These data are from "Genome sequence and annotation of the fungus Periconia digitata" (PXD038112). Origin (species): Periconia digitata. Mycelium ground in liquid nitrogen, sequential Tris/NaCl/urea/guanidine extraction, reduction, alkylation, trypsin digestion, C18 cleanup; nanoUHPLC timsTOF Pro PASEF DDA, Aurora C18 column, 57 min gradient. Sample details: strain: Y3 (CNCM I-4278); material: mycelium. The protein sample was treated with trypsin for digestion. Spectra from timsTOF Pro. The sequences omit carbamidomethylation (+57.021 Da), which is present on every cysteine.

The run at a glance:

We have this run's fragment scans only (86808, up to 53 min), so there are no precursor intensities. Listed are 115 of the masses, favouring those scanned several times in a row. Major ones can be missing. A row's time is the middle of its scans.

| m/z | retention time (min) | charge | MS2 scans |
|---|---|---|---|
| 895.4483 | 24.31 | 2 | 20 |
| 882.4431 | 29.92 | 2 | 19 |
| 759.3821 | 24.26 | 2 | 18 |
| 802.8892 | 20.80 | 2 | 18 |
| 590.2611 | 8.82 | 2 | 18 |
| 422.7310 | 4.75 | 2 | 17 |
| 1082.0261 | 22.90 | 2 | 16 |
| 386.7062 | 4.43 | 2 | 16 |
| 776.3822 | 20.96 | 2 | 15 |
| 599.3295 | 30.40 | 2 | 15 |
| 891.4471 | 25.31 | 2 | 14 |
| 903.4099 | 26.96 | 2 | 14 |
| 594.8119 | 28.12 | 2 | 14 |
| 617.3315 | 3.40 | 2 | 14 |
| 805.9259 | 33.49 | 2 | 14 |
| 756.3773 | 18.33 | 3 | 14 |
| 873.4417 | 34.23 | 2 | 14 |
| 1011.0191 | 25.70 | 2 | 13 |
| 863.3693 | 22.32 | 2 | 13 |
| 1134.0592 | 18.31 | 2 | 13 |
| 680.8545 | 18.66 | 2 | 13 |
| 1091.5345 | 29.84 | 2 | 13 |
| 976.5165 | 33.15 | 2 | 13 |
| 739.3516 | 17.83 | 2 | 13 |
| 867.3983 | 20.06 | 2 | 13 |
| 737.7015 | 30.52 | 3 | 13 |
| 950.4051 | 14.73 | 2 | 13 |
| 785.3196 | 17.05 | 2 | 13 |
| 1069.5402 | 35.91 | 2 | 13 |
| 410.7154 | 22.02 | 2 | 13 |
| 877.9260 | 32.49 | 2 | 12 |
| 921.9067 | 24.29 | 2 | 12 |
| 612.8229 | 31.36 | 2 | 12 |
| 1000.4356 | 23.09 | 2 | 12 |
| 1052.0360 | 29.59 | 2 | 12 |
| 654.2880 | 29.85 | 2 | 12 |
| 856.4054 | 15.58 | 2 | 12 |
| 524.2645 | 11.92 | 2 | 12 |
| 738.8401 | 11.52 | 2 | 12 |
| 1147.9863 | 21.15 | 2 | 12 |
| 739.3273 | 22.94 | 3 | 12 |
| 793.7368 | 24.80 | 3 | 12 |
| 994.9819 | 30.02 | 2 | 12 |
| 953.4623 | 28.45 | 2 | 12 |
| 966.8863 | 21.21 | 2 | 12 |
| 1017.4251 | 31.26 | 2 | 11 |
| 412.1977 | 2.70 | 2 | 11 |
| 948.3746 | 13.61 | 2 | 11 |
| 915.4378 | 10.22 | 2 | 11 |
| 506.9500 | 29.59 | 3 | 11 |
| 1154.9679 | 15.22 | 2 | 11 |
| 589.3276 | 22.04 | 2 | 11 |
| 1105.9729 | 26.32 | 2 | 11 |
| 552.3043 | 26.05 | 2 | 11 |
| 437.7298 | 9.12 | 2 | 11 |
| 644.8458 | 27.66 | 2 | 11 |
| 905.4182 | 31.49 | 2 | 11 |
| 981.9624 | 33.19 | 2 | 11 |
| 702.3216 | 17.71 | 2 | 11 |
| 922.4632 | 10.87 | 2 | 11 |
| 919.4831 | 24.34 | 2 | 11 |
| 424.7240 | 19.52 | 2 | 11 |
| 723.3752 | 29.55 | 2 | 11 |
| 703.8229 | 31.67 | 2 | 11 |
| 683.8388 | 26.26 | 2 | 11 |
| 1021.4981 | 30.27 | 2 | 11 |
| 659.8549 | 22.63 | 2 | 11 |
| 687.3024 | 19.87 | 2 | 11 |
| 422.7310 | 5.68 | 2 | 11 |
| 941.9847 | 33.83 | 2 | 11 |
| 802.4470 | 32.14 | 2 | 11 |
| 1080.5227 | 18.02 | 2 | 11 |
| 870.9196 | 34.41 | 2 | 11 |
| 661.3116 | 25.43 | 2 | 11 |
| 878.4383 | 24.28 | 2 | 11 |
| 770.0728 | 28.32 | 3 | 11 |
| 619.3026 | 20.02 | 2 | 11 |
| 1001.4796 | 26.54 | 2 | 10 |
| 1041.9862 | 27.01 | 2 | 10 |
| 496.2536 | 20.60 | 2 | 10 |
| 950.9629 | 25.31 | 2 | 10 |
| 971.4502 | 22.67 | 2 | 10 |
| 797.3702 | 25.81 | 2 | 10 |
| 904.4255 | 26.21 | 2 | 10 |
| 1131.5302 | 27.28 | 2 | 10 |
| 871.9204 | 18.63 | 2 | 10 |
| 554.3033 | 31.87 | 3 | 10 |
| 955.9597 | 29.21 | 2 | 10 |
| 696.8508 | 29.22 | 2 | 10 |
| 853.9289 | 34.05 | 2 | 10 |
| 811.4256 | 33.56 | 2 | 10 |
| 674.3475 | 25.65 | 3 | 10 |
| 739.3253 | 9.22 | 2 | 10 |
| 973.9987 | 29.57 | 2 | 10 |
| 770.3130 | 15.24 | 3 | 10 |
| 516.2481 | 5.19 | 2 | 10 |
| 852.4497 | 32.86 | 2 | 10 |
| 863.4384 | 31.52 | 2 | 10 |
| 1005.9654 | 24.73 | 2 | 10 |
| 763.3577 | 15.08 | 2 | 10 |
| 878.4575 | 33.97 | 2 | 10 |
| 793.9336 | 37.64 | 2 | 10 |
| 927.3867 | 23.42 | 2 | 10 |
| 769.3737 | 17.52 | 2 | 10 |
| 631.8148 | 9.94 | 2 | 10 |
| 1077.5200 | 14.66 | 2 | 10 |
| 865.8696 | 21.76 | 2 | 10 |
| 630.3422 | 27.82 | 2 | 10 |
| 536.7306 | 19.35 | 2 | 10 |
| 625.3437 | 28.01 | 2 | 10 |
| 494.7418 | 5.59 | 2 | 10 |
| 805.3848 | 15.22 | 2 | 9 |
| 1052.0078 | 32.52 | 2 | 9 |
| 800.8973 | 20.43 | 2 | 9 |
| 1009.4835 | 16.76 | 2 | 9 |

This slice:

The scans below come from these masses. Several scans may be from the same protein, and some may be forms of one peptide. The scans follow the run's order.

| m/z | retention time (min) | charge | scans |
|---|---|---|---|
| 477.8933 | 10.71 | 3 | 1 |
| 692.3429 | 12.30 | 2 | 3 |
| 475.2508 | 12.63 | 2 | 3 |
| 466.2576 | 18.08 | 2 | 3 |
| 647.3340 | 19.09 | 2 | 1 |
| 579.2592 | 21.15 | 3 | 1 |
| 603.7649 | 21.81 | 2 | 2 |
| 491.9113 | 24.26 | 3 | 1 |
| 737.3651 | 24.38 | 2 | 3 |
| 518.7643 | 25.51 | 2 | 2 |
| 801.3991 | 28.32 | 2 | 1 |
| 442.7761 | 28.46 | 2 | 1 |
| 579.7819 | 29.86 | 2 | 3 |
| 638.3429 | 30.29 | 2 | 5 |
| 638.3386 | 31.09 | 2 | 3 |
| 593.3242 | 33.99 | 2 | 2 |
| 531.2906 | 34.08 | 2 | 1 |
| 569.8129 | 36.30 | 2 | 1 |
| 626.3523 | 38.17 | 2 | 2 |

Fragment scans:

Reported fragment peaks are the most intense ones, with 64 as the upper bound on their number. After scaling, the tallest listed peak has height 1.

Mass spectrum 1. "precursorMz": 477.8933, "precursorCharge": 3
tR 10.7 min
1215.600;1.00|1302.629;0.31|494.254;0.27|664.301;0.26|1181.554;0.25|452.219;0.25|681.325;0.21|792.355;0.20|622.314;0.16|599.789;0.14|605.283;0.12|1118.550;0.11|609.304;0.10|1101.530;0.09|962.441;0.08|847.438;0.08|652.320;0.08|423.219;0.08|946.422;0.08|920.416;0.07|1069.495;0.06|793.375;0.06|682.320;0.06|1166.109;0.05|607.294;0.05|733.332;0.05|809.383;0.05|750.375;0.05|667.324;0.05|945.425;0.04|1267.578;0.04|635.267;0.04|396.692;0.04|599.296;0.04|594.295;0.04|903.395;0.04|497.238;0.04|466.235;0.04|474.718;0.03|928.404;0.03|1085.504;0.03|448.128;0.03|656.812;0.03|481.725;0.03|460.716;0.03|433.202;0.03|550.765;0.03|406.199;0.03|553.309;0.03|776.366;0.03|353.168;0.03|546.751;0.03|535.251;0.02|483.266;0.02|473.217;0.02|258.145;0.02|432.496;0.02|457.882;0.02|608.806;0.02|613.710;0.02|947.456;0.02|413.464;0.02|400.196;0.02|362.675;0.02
Top candidate: ESPRPDQQAFEK
ID confidence: 99%
Could also be: none in contention
From: Phosphotransferase (PDIGIT_LOCUS8557, A0A9W4UGF0)
Matched peaks: 423.22 y3; 494.25 y4; 622.31 y5; 750.38 y6; 433.20 y7²⁺; 962.44 y8; 481.73 y8²⁺; 1118.55 y9; 1215.60 y10; 1302.63 y11; 258.15 y2-H2O; 406.20 y3-NH3; 605.28 y5-NH3; 945.43 y8-NH3; 473.22 y8-NH3²⁺; 1101.53 y9-NH3; 599.30 y10-H2O²⁺; 599.79 y10-NH3²⁺; 452.22 b4-H2O; 664.30 b6-H2O; 792.36 b7-H2O; 920.42 b8-H2O; 460.72 b8-H2O²⁺; 466.24 int PRPD; 497.24 int RPDQ; 594.30 int PRPDQ

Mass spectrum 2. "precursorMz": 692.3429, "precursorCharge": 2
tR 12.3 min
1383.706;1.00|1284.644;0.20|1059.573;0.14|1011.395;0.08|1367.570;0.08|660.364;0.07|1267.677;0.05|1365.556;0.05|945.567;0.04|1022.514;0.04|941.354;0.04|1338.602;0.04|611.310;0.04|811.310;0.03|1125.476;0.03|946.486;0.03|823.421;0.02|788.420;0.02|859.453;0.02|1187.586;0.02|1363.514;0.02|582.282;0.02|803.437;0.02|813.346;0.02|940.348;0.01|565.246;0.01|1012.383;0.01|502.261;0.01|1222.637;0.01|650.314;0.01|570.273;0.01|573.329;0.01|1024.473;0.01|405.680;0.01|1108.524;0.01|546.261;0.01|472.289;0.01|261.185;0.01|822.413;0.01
Top candidate: unknown

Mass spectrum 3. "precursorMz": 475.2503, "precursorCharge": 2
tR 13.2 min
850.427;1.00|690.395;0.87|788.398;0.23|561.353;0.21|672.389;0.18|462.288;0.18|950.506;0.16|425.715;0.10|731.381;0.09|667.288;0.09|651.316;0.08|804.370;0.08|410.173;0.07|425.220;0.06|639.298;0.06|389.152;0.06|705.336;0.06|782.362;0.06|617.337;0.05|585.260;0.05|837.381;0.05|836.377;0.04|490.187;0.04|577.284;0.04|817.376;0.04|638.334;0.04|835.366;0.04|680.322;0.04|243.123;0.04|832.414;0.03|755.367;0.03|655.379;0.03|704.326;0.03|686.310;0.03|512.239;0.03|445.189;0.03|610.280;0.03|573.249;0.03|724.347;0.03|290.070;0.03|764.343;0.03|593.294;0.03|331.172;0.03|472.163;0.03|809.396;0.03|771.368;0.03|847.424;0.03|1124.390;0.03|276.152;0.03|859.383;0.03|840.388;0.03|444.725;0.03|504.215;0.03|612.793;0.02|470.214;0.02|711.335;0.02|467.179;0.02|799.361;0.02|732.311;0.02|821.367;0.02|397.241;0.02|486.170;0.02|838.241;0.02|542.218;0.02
Top candidate: VCEVTLTK
ID confidence: 99%
Could also be: none in contention
From: Phosphotransferase (PDIGIT_LOCUS8557, A0A9W4UGF0)
Matched peaks: 462.29 y4; 561.35 y5; 690.40 y6; 850.43 y7; 425.72 y7²⁺; 389.15 b3; 672.39 y6-H2O; 832.41 y7-H2O

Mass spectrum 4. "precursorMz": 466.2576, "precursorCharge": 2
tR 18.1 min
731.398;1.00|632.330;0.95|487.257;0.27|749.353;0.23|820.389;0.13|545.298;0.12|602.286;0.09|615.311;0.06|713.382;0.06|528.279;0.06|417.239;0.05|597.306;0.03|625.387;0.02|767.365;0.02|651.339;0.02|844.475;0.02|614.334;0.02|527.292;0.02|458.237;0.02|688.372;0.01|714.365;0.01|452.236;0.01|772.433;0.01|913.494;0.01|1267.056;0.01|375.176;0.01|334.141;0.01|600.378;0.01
Top candidate: SLVSQIER
ID confidence: 98%
Could also be: none in contention
From: Phosphotransferase (PDIGIT_LOCUS8557, A0A9W4UGF0)
Matched peaks: 417.24 y3; 545.30 y4; 632.33 y5; 731.40 y6; 844.48 y7; 527.29 y4-H2O; 528.28 y4-NH3; 615.31 y5-NH3; 713.38 y6-H2O; 714.37 y6-NH3

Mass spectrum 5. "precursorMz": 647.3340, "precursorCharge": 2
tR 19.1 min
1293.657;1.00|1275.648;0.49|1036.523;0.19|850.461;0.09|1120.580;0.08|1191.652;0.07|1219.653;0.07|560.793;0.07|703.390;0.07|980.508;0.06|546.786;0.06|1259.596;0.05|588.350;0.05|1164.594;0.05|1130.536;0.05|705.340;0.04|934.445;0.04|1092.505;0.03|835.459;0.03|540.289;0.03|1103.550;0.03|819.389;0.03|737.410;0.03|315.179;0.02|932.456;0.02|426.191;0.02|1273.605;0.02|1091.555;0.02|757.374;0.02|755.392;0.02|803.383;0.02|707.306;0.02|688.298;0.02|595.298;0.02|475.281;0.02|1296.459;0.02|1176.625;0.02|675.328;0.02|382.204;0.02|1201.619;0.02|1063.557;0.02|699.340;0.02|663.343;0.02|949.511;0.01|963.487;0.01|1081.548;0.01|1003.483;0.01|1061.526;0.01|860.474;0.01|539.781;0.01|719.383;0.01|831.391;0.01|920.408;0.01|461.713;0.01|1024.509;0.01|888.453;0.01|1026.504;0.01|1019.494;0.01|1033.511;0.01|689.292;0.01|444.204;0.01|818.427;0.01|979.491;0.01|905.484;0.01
Top candidate: EKGEFDIIQSK
ID confidence: 99%
Could also be: none in contention
From: Phosphotransferase (PDIGIT_LOCUS8557, A0A9W4UGF0)
Matched peaks: 475.28 y4; 703.39 y6; 850.46 y7; 979.49 y8; 1036.52 y9; 1164.59 y10; 444.20 b4; 819.39 b7; 932.46 b8; 1019.49 y9-NH3; 426.19 b4-H2O; 688.30 b6-H2O; 1130.54 b10-NH3; 1293.66 precursor

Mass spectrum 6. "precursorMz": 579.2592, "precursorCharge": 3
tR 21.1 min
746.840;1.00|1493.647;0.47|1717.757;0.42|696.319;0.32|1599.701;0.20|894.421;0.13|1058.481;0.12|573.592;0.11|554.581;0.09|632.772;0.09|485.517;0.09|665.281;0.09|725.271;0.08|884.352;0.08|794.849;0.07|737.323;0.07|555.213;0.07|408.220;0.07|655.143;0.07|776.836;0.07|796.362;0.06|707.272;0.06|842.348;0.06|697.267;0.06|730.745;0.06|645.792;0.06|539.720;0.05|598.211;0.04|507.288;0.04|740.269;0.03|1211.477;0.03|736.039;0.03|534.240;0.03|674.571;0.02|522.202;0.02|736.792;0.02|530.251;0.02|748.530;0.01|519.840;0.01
Top candidate: GWTTCHVGADGSVFNK
ID confidence: 90%
Could also be: none in contention
From: Phosphotransferase (PDIGIT_LOCUS8557, A0A9W4UGF0)
Matched peaks: 408.22 y3; 507.29 y4; 894.42 y9; 645.79 y12²⁺; 696.32 y13²⁺; 746.84 y14²⁺; 842.35 b7; 725.27 b6-H2O; 1211.48 b12-H2O; 573.59 precursor-NH3³⁺

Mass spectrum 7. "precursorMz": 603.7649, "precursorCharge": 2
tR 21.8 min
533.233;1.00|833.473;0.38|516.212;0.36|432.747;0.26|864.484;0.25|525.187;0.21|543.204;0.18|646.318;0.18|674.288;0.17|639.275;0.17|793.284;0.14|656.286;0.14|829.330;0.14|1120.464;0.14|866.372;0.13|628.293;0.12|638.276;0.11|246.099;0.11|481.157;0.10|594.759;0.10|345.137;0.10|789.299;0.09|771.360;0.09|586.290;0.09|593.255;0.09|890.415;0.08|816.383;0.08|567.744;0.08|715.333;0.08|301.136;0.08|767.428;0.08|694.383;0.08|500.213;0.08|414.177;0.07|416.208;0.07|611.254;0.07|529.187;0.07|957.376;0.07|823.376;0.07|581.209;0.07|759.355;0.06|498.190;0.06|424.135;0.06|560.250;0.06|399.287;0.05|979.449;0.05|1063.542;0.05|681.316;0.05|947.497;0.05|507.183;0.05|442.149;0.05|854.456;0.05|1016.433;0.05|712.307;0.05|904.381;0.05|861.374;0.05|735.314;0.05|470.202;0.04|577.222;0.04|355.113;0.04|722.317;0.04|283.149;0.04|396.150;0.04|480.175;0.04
Top candidate: EENSTIPMNAT
ID confidence: 80%
Could also be: none in contention
From: Phosphotransferase (PDIGIT_LOCUS8557, A0A9W4UGF0), if the peptide is right
Matched peaks: 533.23 y5; 646.32 y6; 674.29 b6; 771.36 b7; 1016.43 b9; 516.21 y5-NH3; 816.38 y8-H2O; 442.15 b4-H2O; 543.20 b5-H2O; 656.29 b6-H2O; 345.14 a3; 594.76 precursor-H2O²⁺; 414.18 int PMNA; 416.21 int NSTI

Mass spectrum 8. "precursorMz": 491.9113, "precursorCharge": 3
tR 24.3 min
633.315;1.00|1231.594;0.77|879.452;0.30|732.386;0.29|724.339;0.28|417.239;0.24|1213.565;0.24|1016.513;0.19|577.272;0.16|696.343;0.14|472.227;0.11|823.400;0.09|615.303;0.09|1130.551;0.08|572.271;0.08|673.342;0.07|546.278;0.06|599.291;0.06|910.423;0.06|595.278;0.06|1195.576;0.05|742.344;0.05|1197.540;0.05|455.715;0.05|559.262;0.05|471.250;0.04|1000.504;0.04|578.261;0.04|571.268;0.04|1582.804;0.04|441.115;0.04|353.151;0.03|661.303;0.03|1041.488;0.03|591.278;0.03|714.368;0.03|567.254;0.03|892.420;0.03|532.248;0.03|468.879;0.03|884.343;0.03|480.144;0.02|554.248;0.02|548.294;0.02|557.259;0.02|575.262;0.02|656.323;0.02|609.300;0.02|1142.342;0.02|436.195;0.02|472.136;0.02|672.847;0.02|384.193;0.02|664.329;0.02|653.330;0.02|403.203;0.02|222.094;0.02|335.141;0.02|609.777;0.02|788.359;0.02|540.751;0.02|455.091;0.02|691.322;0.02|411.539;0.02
Top candidate: EITNHFVSELER
ID confidence: 99%
Could also be: none in contention
From: Phosphotransferase (PDIGIT_LOCUS8557, A0A9W4UGF0)
Matched peaks: 417.24 y3; 546.28 y4; 633.32 y5; 732.39 y6; 879.45 y7; 1016.51 y8; 1130.55 y9; 1231.59 y10; 672.85 y11²⁺; 595.28 b5; 742.34 b6; 615.30 y5-H2O; 714.37 y6-H2O; 557.26 y9-NH3²⁺; 664.33 y11-NH3²⁺; 577.27 b5-H2O; 578.26 b5-NH3; 724.34 b6-H2O; 823.40 b7-H2O; 910.42 b8-H2O; 455.72 b8-H2O²⁺; 335.14 int TNH-H2O; 353.15 int TNH

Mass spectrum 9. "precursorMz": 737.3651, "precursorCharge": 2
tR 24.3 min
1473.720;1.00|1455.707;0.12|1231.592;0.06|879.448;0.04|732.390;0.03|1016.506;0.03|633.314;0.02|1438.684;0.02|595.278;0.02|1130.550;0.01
Same neutral mass as scan 8, at another charge and at about the same time. The peaks in common include that scan's b5, y5, y7, y8, y9 and y10.
Top candidate: EITNHFVSELER
ID confidence: 99%
Could also be: none in contention
From: Phosphotransferase (PDIGIT_LOCUS8557, A0A9W4UGF0)
Matched peaks: 633.31 y5; 879.45 y7; 1016.51 y8; 1130.55 y9; 1231.59 y10; 595.28 b5; 1473.72 precursor

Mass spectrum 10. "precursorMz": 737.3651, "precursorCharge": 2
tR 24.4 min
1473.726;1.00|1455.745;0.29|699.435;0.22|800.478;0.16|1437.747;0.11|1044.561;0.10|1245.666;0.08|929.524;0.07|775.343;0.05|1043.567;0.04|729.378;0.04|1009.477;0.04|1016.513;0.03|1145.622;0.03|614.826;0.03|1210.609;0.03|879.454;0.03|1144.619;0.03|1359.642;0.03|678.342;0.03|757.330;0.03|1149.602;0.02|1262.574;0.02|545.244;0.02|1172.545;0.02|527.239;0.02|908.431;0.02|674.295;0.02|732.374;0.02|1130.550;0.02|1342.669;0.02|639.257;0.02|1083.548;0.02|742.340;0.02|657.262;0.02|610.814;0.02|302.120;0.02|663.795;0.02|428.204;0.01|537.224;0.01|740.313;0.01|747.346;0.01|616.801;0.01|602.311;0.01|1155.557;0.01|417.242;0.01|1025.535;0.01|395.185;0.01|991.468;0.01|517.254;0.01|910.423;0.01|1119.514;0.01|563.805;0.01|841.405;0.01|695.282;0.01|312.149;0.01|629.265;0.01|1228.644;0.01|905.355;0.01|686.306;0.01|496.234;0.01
Same precursor as scan 9 and at about the same time. The peaks in common include scan 9's y7, y8 and y9.
Top candidate: EITNHFVSELER
ID confidence: 90%
Could also be: none in contention
From: Phosphotransferase (PDIGIT_LOCUS8557, A0A9W4UGF0)
Matched peaks: 417.24 y3; 732.37 y6; 879.45 y7; 1016.51 y8; 1130.55 y9; 742.34 b6; 841.41 b7; 910.42 b8-H2O; 1473.73 precursor

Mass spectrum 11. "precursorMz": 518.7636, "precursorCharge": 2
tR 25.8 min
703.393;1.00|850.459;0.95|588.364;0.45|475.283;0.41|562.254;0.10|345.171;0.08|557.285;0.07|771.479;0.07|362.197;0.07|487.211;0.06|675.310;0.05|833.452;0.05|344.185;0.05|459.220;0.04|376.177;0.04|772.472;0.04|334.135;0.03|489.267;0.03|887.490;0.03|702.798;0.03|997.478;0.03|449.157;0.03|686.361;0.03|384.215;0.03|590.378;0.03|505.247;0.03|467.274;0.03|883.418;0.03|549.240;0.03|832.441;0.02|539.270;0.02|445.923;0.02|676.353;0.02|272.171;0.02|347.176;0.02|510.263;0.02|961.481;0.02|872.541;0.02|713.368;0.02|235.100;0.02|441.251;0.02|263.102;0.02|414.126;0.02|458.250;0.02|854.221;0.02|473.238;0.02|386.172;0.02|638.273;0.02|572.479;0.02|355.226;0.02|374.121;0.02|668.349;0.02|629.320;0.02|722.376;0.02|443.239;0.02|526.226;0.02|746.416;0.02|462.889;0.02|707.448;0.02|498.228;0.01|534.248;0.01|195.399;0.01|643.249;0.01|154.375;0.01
Relative to scan 5, this peptide measures about 257.14 Da lighter. Shared peaks include that scan's y4, y6 and y7. Moved by the same mass: that scan's b7 to 562.25 (b5 here).
Top candidate: GEFDIIQSK
ID confidence: 99%
Could also be: none in contention
From: Phosphotransferase (PDIGIT_LOCUS8557, A0A9W4UGF0)
Matched peaks: 362.20 y3; 475.28 y4; 588.36 y5; 703.39 y6; 850.46 y7; 334.14 b3; 449.16 b4; 562.25 b5; 344.19 y3-H2O; 345.17 y3-NH3; 458.25 y4-NH3; 686.36 y6-NH3; 832.44 y7-H2O; 961.48 y8-H2O; 534.25 a5; 263.10 int FD; 489.27 int FDII

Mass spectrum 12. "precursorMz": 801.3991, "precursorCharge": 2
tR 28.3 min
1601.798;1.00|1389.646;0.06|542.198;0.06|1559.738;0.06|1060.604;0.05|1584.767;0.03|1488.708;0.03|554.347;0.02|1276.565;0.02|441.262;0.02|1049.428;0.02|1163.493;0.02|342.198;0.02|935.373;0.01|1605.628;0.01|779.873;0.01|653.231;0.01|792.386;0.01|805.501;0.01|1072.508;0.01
Top candidate: LVLLDLHQQPECH
ID confidence: 99%
Could also be: none in contention
From: Phosphotransferase (PDIGIT_LOCUS8557, A0A9W4UGF0)
Matched peaks: 542.20 y4; 935.37 y7; 1163.49 y9; 1276.57 y10; 1389.65 y11; 1488.71 y12; 554.35 b5; 1060.60 b9; 653.23 y5-NH3; 792.39 precursor-H2O²⁺; 1601.80 precursor

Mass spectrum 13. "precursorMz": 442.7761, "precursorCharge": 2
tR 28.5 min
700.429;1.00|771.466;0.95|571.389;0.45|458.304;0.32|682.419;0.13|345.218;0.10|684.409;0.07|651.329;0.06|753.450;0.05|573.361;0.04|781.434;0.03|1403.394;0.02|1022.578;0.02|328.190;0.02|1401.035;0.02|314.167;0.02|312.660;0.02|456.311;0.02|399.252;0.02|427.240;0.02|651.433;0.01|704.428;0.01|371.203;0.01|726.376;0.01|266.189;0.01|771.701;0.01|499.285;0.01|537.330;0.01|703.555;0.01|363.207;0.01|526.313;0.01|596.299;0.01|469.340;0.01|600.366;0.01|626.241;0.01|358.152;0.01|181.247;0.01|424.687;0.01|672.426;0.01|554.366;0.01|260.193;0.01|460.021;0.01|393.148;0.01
Top candidate: LAELIGIR
ID confidence: 99%
Could also be: none in contention
From: Phosphotransferase (PDIGIT_LOCUS8557, A0A9W4UGF0)
Matched peaks: 345.22 y3; 458.30 y4; 571.39 y5; 700.43 y6; 771.47 y7; 314.17 b3; 328.19 y3-NH3; 554.37 y5-NH3; 682.42 y6-H2O; 753.45 y7-H2O

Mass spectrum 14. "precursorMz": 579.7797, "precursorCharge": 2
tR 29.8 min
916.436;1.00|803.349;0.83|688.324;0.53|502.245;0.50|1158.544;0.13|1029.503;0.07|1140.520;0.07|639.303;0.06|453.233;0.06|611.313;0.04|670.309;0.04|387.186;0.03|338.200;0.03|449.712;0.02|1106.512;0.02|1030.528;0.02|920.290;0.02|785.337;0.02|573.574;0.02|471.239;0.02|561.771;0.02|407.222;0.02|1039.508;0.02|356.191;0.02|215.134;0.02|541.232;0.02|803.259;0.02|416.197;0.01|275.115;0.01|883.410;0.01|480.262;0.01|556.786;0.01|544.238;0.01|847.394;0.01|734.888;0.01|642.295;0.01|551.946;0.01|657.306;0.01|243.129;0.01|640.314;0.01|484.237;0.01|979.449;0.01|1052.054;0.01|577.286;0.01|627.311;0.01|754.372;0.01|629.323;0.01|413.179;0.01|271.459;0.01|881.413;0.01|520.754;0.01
Top candidate: EILDWPEEK
ID confidence: 99%
Could also be: none in contention
From: Phosphotransferase (PDIGIT_LOCUS8557, A0A9W4UGF0)
Matched peaks: 502.25 y4; 688.32 y5; 803.35 y6; 916.44 y7; 243.13 b2; 471.24 b4; 754.37 b6; 883.41 b7; 387.19 y3-H2O; 484.24 y4-H2O; 670.31 y5-H2O; 785.34 y6-H2O; 449.71 y7-H2O²⁺; 338.20 b3-H2O; 453.23 b4-H2O; 639.30 b5-H2O; 215.13 a2; 413.18 int WPE

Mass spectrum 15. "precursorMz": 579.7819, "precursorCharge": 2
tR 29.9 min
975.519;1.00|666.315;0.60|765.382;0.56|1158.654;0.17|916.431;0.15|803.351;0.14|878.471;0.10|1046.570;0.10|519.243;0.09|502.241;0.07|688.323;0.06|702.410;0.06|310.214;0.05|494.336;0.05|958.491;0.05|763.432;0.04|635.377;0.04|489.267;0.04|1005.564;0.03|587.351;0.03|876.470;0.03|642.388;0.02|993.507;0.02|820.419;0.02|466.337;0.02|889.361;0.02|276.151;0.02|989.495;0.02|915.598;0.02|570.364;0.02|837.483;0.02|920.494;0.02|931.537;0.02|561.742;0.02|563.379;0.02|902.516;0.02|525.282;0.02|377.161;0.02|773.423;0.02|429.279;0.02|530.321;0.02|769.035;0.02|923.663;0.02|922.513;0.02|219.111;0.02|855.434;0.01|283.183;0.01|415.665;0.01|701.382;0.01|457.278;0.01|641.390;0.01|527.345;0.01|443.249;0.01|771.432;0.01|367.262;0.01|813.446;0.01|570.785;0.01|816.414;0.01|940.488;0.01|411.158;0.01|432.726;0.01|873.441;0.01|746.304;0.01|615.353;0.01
Same precursor as scan 14 and at about the same time. Recurring here: scan 14's y4, y5, y6 and y7.
Top candidate: EILDWPEEK
ID confidence: 90%
Could also be: none in contention
From: Phosphotransferase (PDIGIT_LOCUS8557, A0A9W4UGF0)
Matched peaks: 276.15 y2; 502.24 y4; 688.32 y5; 803.35 y6; 916.43 y7; 570.79 precursor-H2O²⁺
Apparently also in the isolation window: IAPLVFGTADR, charge 2, m/z 580.32; its peaks: 519.24 y5; 666.32 y6; 765.38 y7; 975.52 y9

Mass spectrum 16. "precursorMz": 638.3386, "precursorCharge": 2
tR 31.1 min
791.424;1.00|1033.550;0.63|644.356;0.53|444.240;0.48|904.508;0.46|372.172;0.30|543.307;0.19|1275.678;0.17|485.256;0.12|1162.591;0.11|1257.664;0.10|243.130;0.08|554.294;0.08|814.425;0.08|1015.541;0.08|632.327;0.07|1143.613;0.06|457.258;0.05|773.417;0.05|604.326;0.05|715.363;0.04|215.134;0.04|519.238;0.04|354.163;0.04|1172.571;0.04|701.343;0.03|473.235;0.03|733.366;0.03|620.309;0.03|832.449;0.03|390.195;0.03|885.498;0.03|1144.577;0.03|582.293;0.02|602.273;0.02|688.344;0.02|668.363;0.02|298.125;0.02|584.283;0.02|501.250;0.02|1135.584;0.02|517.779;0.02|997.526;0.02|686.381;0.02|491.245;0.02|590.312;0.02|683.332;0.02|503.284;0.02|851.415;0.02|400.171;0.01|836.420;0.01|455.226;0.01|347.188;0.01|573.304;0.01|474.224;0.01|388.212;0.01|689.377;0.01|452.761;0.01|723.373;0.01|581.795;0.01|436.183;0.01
Top candidate: LEELFTVPAEK
ID confidence: 99%
Could also be: none in contention
From: Phosphotransferase (PDIGIT_LOCUS8557, A0A9W4UGF0)
Matched peaks: 347.19 y3; 444.24 y4; 543.31 y5; 644.36 y6; 791.42 y7; 904.51 y8; 452.76 y8²⁺; 1033.55 y9; 1162.59 y10; 581.80 y10²⁺; 243.13 b2; 372.17 b3; 485.26 b4; 632.33 b5; 733.37 b6; 832.45 b7; 773.42 y7-H2O; 1015.54 y9-H2O; 1144.58 y10-H2O; 354.16 b3-H2O; 715.36 b6-H2O; 814.43 b7-H2O; 215.13 a2; 457.26 a4; 604.33 a5; 1275.68 precursor; 491.25 int ELFT; 519.24 int EELF

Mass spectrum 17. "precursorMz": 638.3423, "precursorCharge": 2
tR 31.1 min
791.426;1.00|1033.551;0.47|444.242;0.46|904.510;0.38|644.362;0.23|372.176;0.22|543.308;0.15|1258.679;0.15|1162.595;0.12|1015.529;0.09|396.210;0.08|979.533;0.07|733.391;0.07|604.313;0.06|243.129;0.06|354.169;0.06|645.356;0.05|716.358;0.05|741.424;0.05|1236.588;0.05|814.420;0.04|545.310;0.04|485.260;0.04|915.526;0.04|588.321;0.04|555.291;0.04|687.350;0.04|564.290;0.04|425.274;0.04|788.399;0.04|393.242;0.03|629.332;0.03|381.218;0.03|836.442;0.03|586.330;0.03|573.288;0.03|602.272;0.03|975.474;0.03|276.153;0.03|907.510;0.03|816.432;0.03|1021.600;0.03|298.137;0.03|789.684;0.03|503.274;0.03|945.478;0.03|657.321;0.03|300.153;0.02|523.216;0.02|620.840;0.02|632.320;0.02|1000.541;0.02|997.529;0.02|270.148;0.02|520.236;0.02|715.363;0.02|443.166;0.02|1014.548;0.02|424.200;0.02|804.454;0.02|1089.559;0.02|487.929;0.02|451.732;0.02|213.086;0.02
Same precursor as scan 16 and at about the same time. The peaks in common include scan 16's b5, y4, y5, y6, y7, y8, y9 and y10.
Top candidate: LEELFTVPAEK
ID confidence: 99%
Could also be: none in contention
From: Phosphotransferase (PDIGIT_LOCUS8557, A0A9W4UGF0)
Matched peaks: 276.15 y2; 444.24 y4; 543.31 y5; 644.36 y6; 791.43 y7; 904.51 y8; 1033.55 y9; 1162.60 y10; 372.18 b3; 485.26 b4; 632.32 b5; 1000.54 b9; 1015.53 y9-H2O; 573.29 y10-NH3²⁺; 354.17 b3-H2O; 715.36 b6-H2O; 814.42 b7-H2O; 629.33 precursor-H2O²⁺; 298.14 int PAE

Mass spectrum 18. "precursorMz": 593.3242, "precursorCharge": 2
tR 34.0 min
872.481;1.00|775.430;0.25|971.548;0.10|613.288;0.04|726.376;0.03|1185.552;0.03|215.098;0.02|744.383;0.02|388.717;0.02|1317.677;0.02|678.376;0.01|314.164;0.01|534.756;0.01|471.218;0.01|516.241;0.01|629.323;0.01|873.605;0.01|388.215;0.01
Top candidate: DVVPPFEAALK
ID confidence: 90%
Could also be: none in contention
From: Phosphotransferase (PDIGIT_LOCUS8557, A0A9W4UGF0)
Matched peaks: 678.38 y6; 775.43 y7; 388.22 y7²⁺; 872.48 y8; 971.55 y9; 215.10 b2; 471.22 int PPFE; 516.24 int PFEAA; 629.32 int PFEAAL

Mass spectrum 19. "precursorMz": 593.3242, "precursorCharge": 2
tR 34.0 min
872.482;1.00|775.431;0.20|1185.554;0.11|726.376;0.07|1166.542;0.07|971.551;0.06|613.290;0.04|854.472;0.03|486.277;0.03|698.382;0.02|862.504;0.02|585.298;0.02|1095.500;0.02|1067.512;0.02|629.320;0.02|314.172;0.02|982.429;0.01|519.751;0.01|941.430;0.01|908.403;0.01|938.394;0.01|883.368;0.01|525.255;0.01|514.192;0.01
Same precursor as scan 18 and at about the same time. Recurring here: that scan's y7, y8 and y9.
Top candidate: DVVPPFEAALK
ID confidence: 90%
Could also be: none in contention
From: Phosphotransferase (PDIGIT_LOCUS8557, A0A9W4UGF0)
Matched peaks: 775.43 y7; 872.48 y8; 971.55 y9; 486.28 y9²⁺; 314.17 b3; 854.47 y8-H2O

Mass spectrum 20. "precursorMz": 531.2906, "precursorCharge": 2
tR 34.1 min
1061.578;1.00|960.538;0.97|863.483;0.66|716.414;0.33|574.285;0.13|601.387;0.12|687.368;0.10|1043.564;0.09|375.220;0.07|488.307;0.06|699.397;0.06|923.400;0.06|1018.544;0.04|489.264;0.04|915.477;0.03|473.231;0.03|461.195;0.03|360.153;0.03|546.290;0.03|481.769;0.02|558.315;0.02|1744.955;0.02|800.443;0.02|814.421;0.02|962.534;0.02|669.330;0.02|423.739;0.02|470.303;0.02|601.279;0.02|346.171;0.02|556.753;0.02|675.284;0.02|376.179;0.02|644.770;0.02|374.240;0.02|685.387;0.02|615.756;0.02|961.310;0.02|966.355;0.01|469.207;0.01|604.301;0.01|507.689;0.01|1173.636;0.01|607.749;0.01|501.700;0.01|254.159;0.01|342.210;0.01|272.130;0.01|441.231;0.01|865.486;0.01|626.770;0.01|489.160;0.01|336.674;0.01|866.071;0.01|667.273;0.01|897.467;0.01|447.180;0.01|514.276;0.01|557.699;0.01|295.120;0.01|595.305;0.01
Top candidate: TPFDIIIDK
ID confidence: 99%
Could also be: none in contention
From: Phosphotransferase (PDIGIT_LOCUS8557, A0A9W4UGF0)
Matched peaks: 375.22 y3; 488.31 y4; 601.39 y5; 716.41 y6; 863.48 y7; 960.54 y8; 346.17 b3; 461.20 b4; 574.29 b5; 687.37 b6; 800.44 b7; 915.48 b8; 470.30 y4-H2O; 699.40 y6-NH3; 423.74 y7-NH3²⁺; 897.47 b8-H2O; 546.29 a5; 1061.58 precursor; 360.15 int PFD; 489.26 int FDII

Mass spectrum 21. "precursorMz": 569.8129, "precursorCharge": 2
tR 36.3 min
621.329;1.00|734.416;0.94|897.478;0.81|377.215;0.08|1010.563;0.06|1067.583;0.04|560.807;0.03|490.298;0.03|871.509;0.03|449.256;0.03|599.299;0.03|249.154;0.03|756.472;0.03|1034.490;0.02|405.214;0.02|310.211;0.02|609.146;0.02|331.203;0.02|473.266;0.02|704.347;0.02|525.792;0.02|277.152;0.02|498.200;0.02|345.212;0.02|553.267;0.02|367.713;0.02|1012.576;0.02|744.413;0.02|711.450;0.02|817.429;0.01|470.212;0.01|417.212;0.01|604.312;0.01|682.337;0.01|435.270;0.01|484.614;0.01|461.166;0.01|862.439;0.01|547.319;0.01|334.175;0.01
Top candidate: AGLYLGEIFR
ID confidence: 99%
Could also be: none in contention
From: Phosphotransferase (PDIGIT_LOCUS8557, A0A9W4UGF0)
Matched peaks: 435.27 y3; 621.33 y5; 734.42 y6; 367.71 y6²⁺; 897.48 y7; 1010.56 y8; 1067.58 y9; 405.21 b4; 604.31 y5-NH3; 377.22 a4; 560.81 precursor-H2O²⁺; 277.15 int LY; 334.18 int GLY

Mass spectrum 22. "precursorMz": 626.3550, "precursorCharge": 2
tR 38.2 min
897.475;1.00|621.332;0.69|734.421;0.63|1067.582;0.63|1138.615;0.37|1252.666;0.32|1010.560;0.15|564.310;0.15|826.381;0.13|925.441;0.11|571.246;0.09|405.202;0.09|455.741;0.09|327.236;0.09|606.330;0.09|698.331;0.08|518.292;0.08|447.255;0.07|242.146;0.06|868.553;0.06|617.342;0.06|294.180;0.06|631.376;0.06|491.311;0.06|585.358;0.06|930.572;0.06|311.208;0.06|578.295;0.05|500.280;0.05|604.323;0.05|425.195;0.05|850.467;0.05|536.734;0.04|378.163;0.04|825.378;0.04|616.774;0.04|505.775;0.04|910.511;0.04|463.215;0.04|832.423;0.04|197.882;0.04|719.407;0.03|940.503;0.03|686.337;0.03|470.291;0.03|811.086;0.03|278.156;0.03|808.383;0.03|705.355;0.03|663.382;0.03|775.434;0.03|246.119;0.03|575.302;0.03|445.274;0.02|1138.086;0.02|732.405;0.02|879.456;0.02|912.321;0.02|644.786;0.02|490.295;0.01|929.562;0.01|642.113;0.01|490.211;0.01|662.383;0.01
Against scan 21, the neutral mass is about 113.08 Da heavier. Recurring here: that scan's y5, y6, y7, y8 and y9. Moved by the same mass: scan 21's b4 to 518.29 (b5 here).
Top candidate: IAGLYLGEIFR
ID confidence: 99%
Could also be: none in contention
From: Phosphotransferase (PDIGIT_LOCUS8557, A0A9W4UGF0)
Matched peaks: 564.31 y4; 621.33 y5; 734.42 y6; 897.48 y7; 1010.56 y8; 1067.58 y9; 1138.62 y10; 242.15 b3; 518.29 b5; 631.38 b6; 879.46 y7-H2O; 500.28 b5-H2O; 490.30 a5; 617.34 precursor-H2O²⁺; 447.26 int GLYL; 463.22 int YLGE

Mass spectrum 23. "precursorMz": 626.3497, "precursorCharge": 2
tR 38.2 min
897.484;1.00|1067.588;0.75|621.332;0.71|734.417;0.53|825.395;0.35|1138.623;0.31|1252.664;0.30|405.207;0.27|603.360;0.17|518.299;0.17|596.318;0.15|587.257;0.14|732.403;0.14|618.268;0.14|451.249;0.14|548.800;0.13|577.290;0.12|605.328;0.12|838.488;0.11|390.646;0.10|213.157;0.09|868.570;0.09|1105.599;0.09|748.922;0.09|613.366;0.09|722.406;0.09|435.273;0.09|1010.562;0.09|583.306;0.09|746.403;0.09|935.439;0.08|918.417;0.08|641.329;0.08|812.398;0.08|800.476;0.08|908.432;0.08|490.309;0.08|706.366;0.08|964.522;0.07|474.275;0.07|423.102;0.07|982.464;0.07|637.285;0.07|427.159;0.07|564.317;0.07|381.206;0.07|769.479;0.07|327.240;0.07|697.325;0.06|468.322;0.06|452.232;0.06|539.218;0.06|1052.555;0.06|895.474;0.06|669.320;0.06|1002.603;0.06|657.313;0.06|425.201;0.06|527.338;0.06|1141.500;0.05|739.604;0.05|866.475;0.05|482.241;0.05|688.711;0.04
Same precursor as scan 22 and at about the same time. Recurring here: that scan's b5, y4, y5, y6, y7, y8, y9 and y10.
Top candidate: IAGLYLGEIFR
ID confidence: 99%
Could also be: none in contention
From: Phosphotransferase (PDIGIT_LOCUS8557, A0A9W4UGF0)
Matched peaks: 435.27 y3; 564.32 y4; 621.33 y5; 734.42 y6; 897.48 y7; 1010.56 y8; 1067.59 y9; 1138.62 y10; 518.30 b5; 613.37 b6-H2O

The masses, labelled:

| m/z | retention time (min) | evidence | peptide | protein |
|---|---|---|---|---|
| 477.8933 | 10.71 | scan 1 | ESPRPDQQAFEK | Phosphotransferase (A0A9W4UGF0) |
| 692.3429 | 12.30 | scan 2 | not assigned | - |
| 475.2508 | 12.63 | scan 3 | VCEVTLTK | Phosphotransferase (A0A9W4UGF0) |
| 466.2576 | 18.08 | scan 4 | SLVSQIER | Phosphotransferase (A0A9W4UGF0) |
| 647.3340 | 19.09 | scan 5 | EKGEFDIIQSK | Phosphotransferase (A0A9W4UGF0) |
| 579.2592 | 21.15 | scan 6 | GWTTCHVGADGSVFNK | Phosphotransferase (A0A9W4UGF0) |
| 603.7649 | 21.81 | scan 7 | EENSTIPMNAT (uncertain) | Phosphotransferase (A0A9W4UGF0), if the peptide is right |
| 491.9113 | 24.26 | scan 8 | EITNHFVSELER | Phosphotransferase (A0A9W4UGF0) |
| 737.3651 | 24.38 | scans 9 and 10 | EITNHFVSELER | Phosphotransferase (A0A9W4UGF0) |
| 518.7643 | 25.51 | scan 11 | GEFDIIQSK | Phosphotransferase (A0A9W4UGF0) |
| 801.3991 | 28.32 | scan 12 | LVLLDLHQQPECH | Phosphotransferase (A0A9W4UGF0) |
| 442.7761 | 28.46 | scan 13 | LAELIGIR | Phosphotransferase (A0A9W4UGF0) |
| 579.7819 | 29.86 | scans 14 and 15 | EILDWPEEK | Phosphotransferase (A0A9W4UGF0) |
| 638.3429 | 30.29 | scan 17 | LEELFTVPAEK | Phosphotransferase (A0A9W4UGF0) |
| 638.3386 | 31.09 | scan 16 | LEELFTVPAEK | Phosphotransferase (A0A9W4UGF0) |
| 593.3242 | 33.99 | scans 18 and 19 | DVVPPFEAALK | Phosphotransferase (A0A9W4UGF0) |
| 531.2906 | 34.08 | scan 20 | TPFDIIIDK | Phosphotransferase (A0A9W4UGF0) |
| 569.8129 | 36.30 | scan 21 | AGLYLGEIFR | Phosphotransferase (A0A9W4UGF0) |
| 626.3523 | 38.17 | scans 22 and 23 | IAGLYLGEIFR | Phosphotransferase (A0A9W4UGF0) |

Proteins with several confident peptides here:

- Scans 1, 3, 4, 5, 6, 8, 9, 10, 11, 12, 13, 14, 15, 16, 17, 18, 19, 20, 21, 22 and 23: 15 peptides of Phosphotransferase (PDIGIT_LOCUS8557, A0A9W4UGF0). These scans cover residues 22-40, 43-54, 94-112, 187-197, 280-300, 302-325, 383-390, 407-422 and 436-444 of its 504 residues. Scan 7 may belong here too.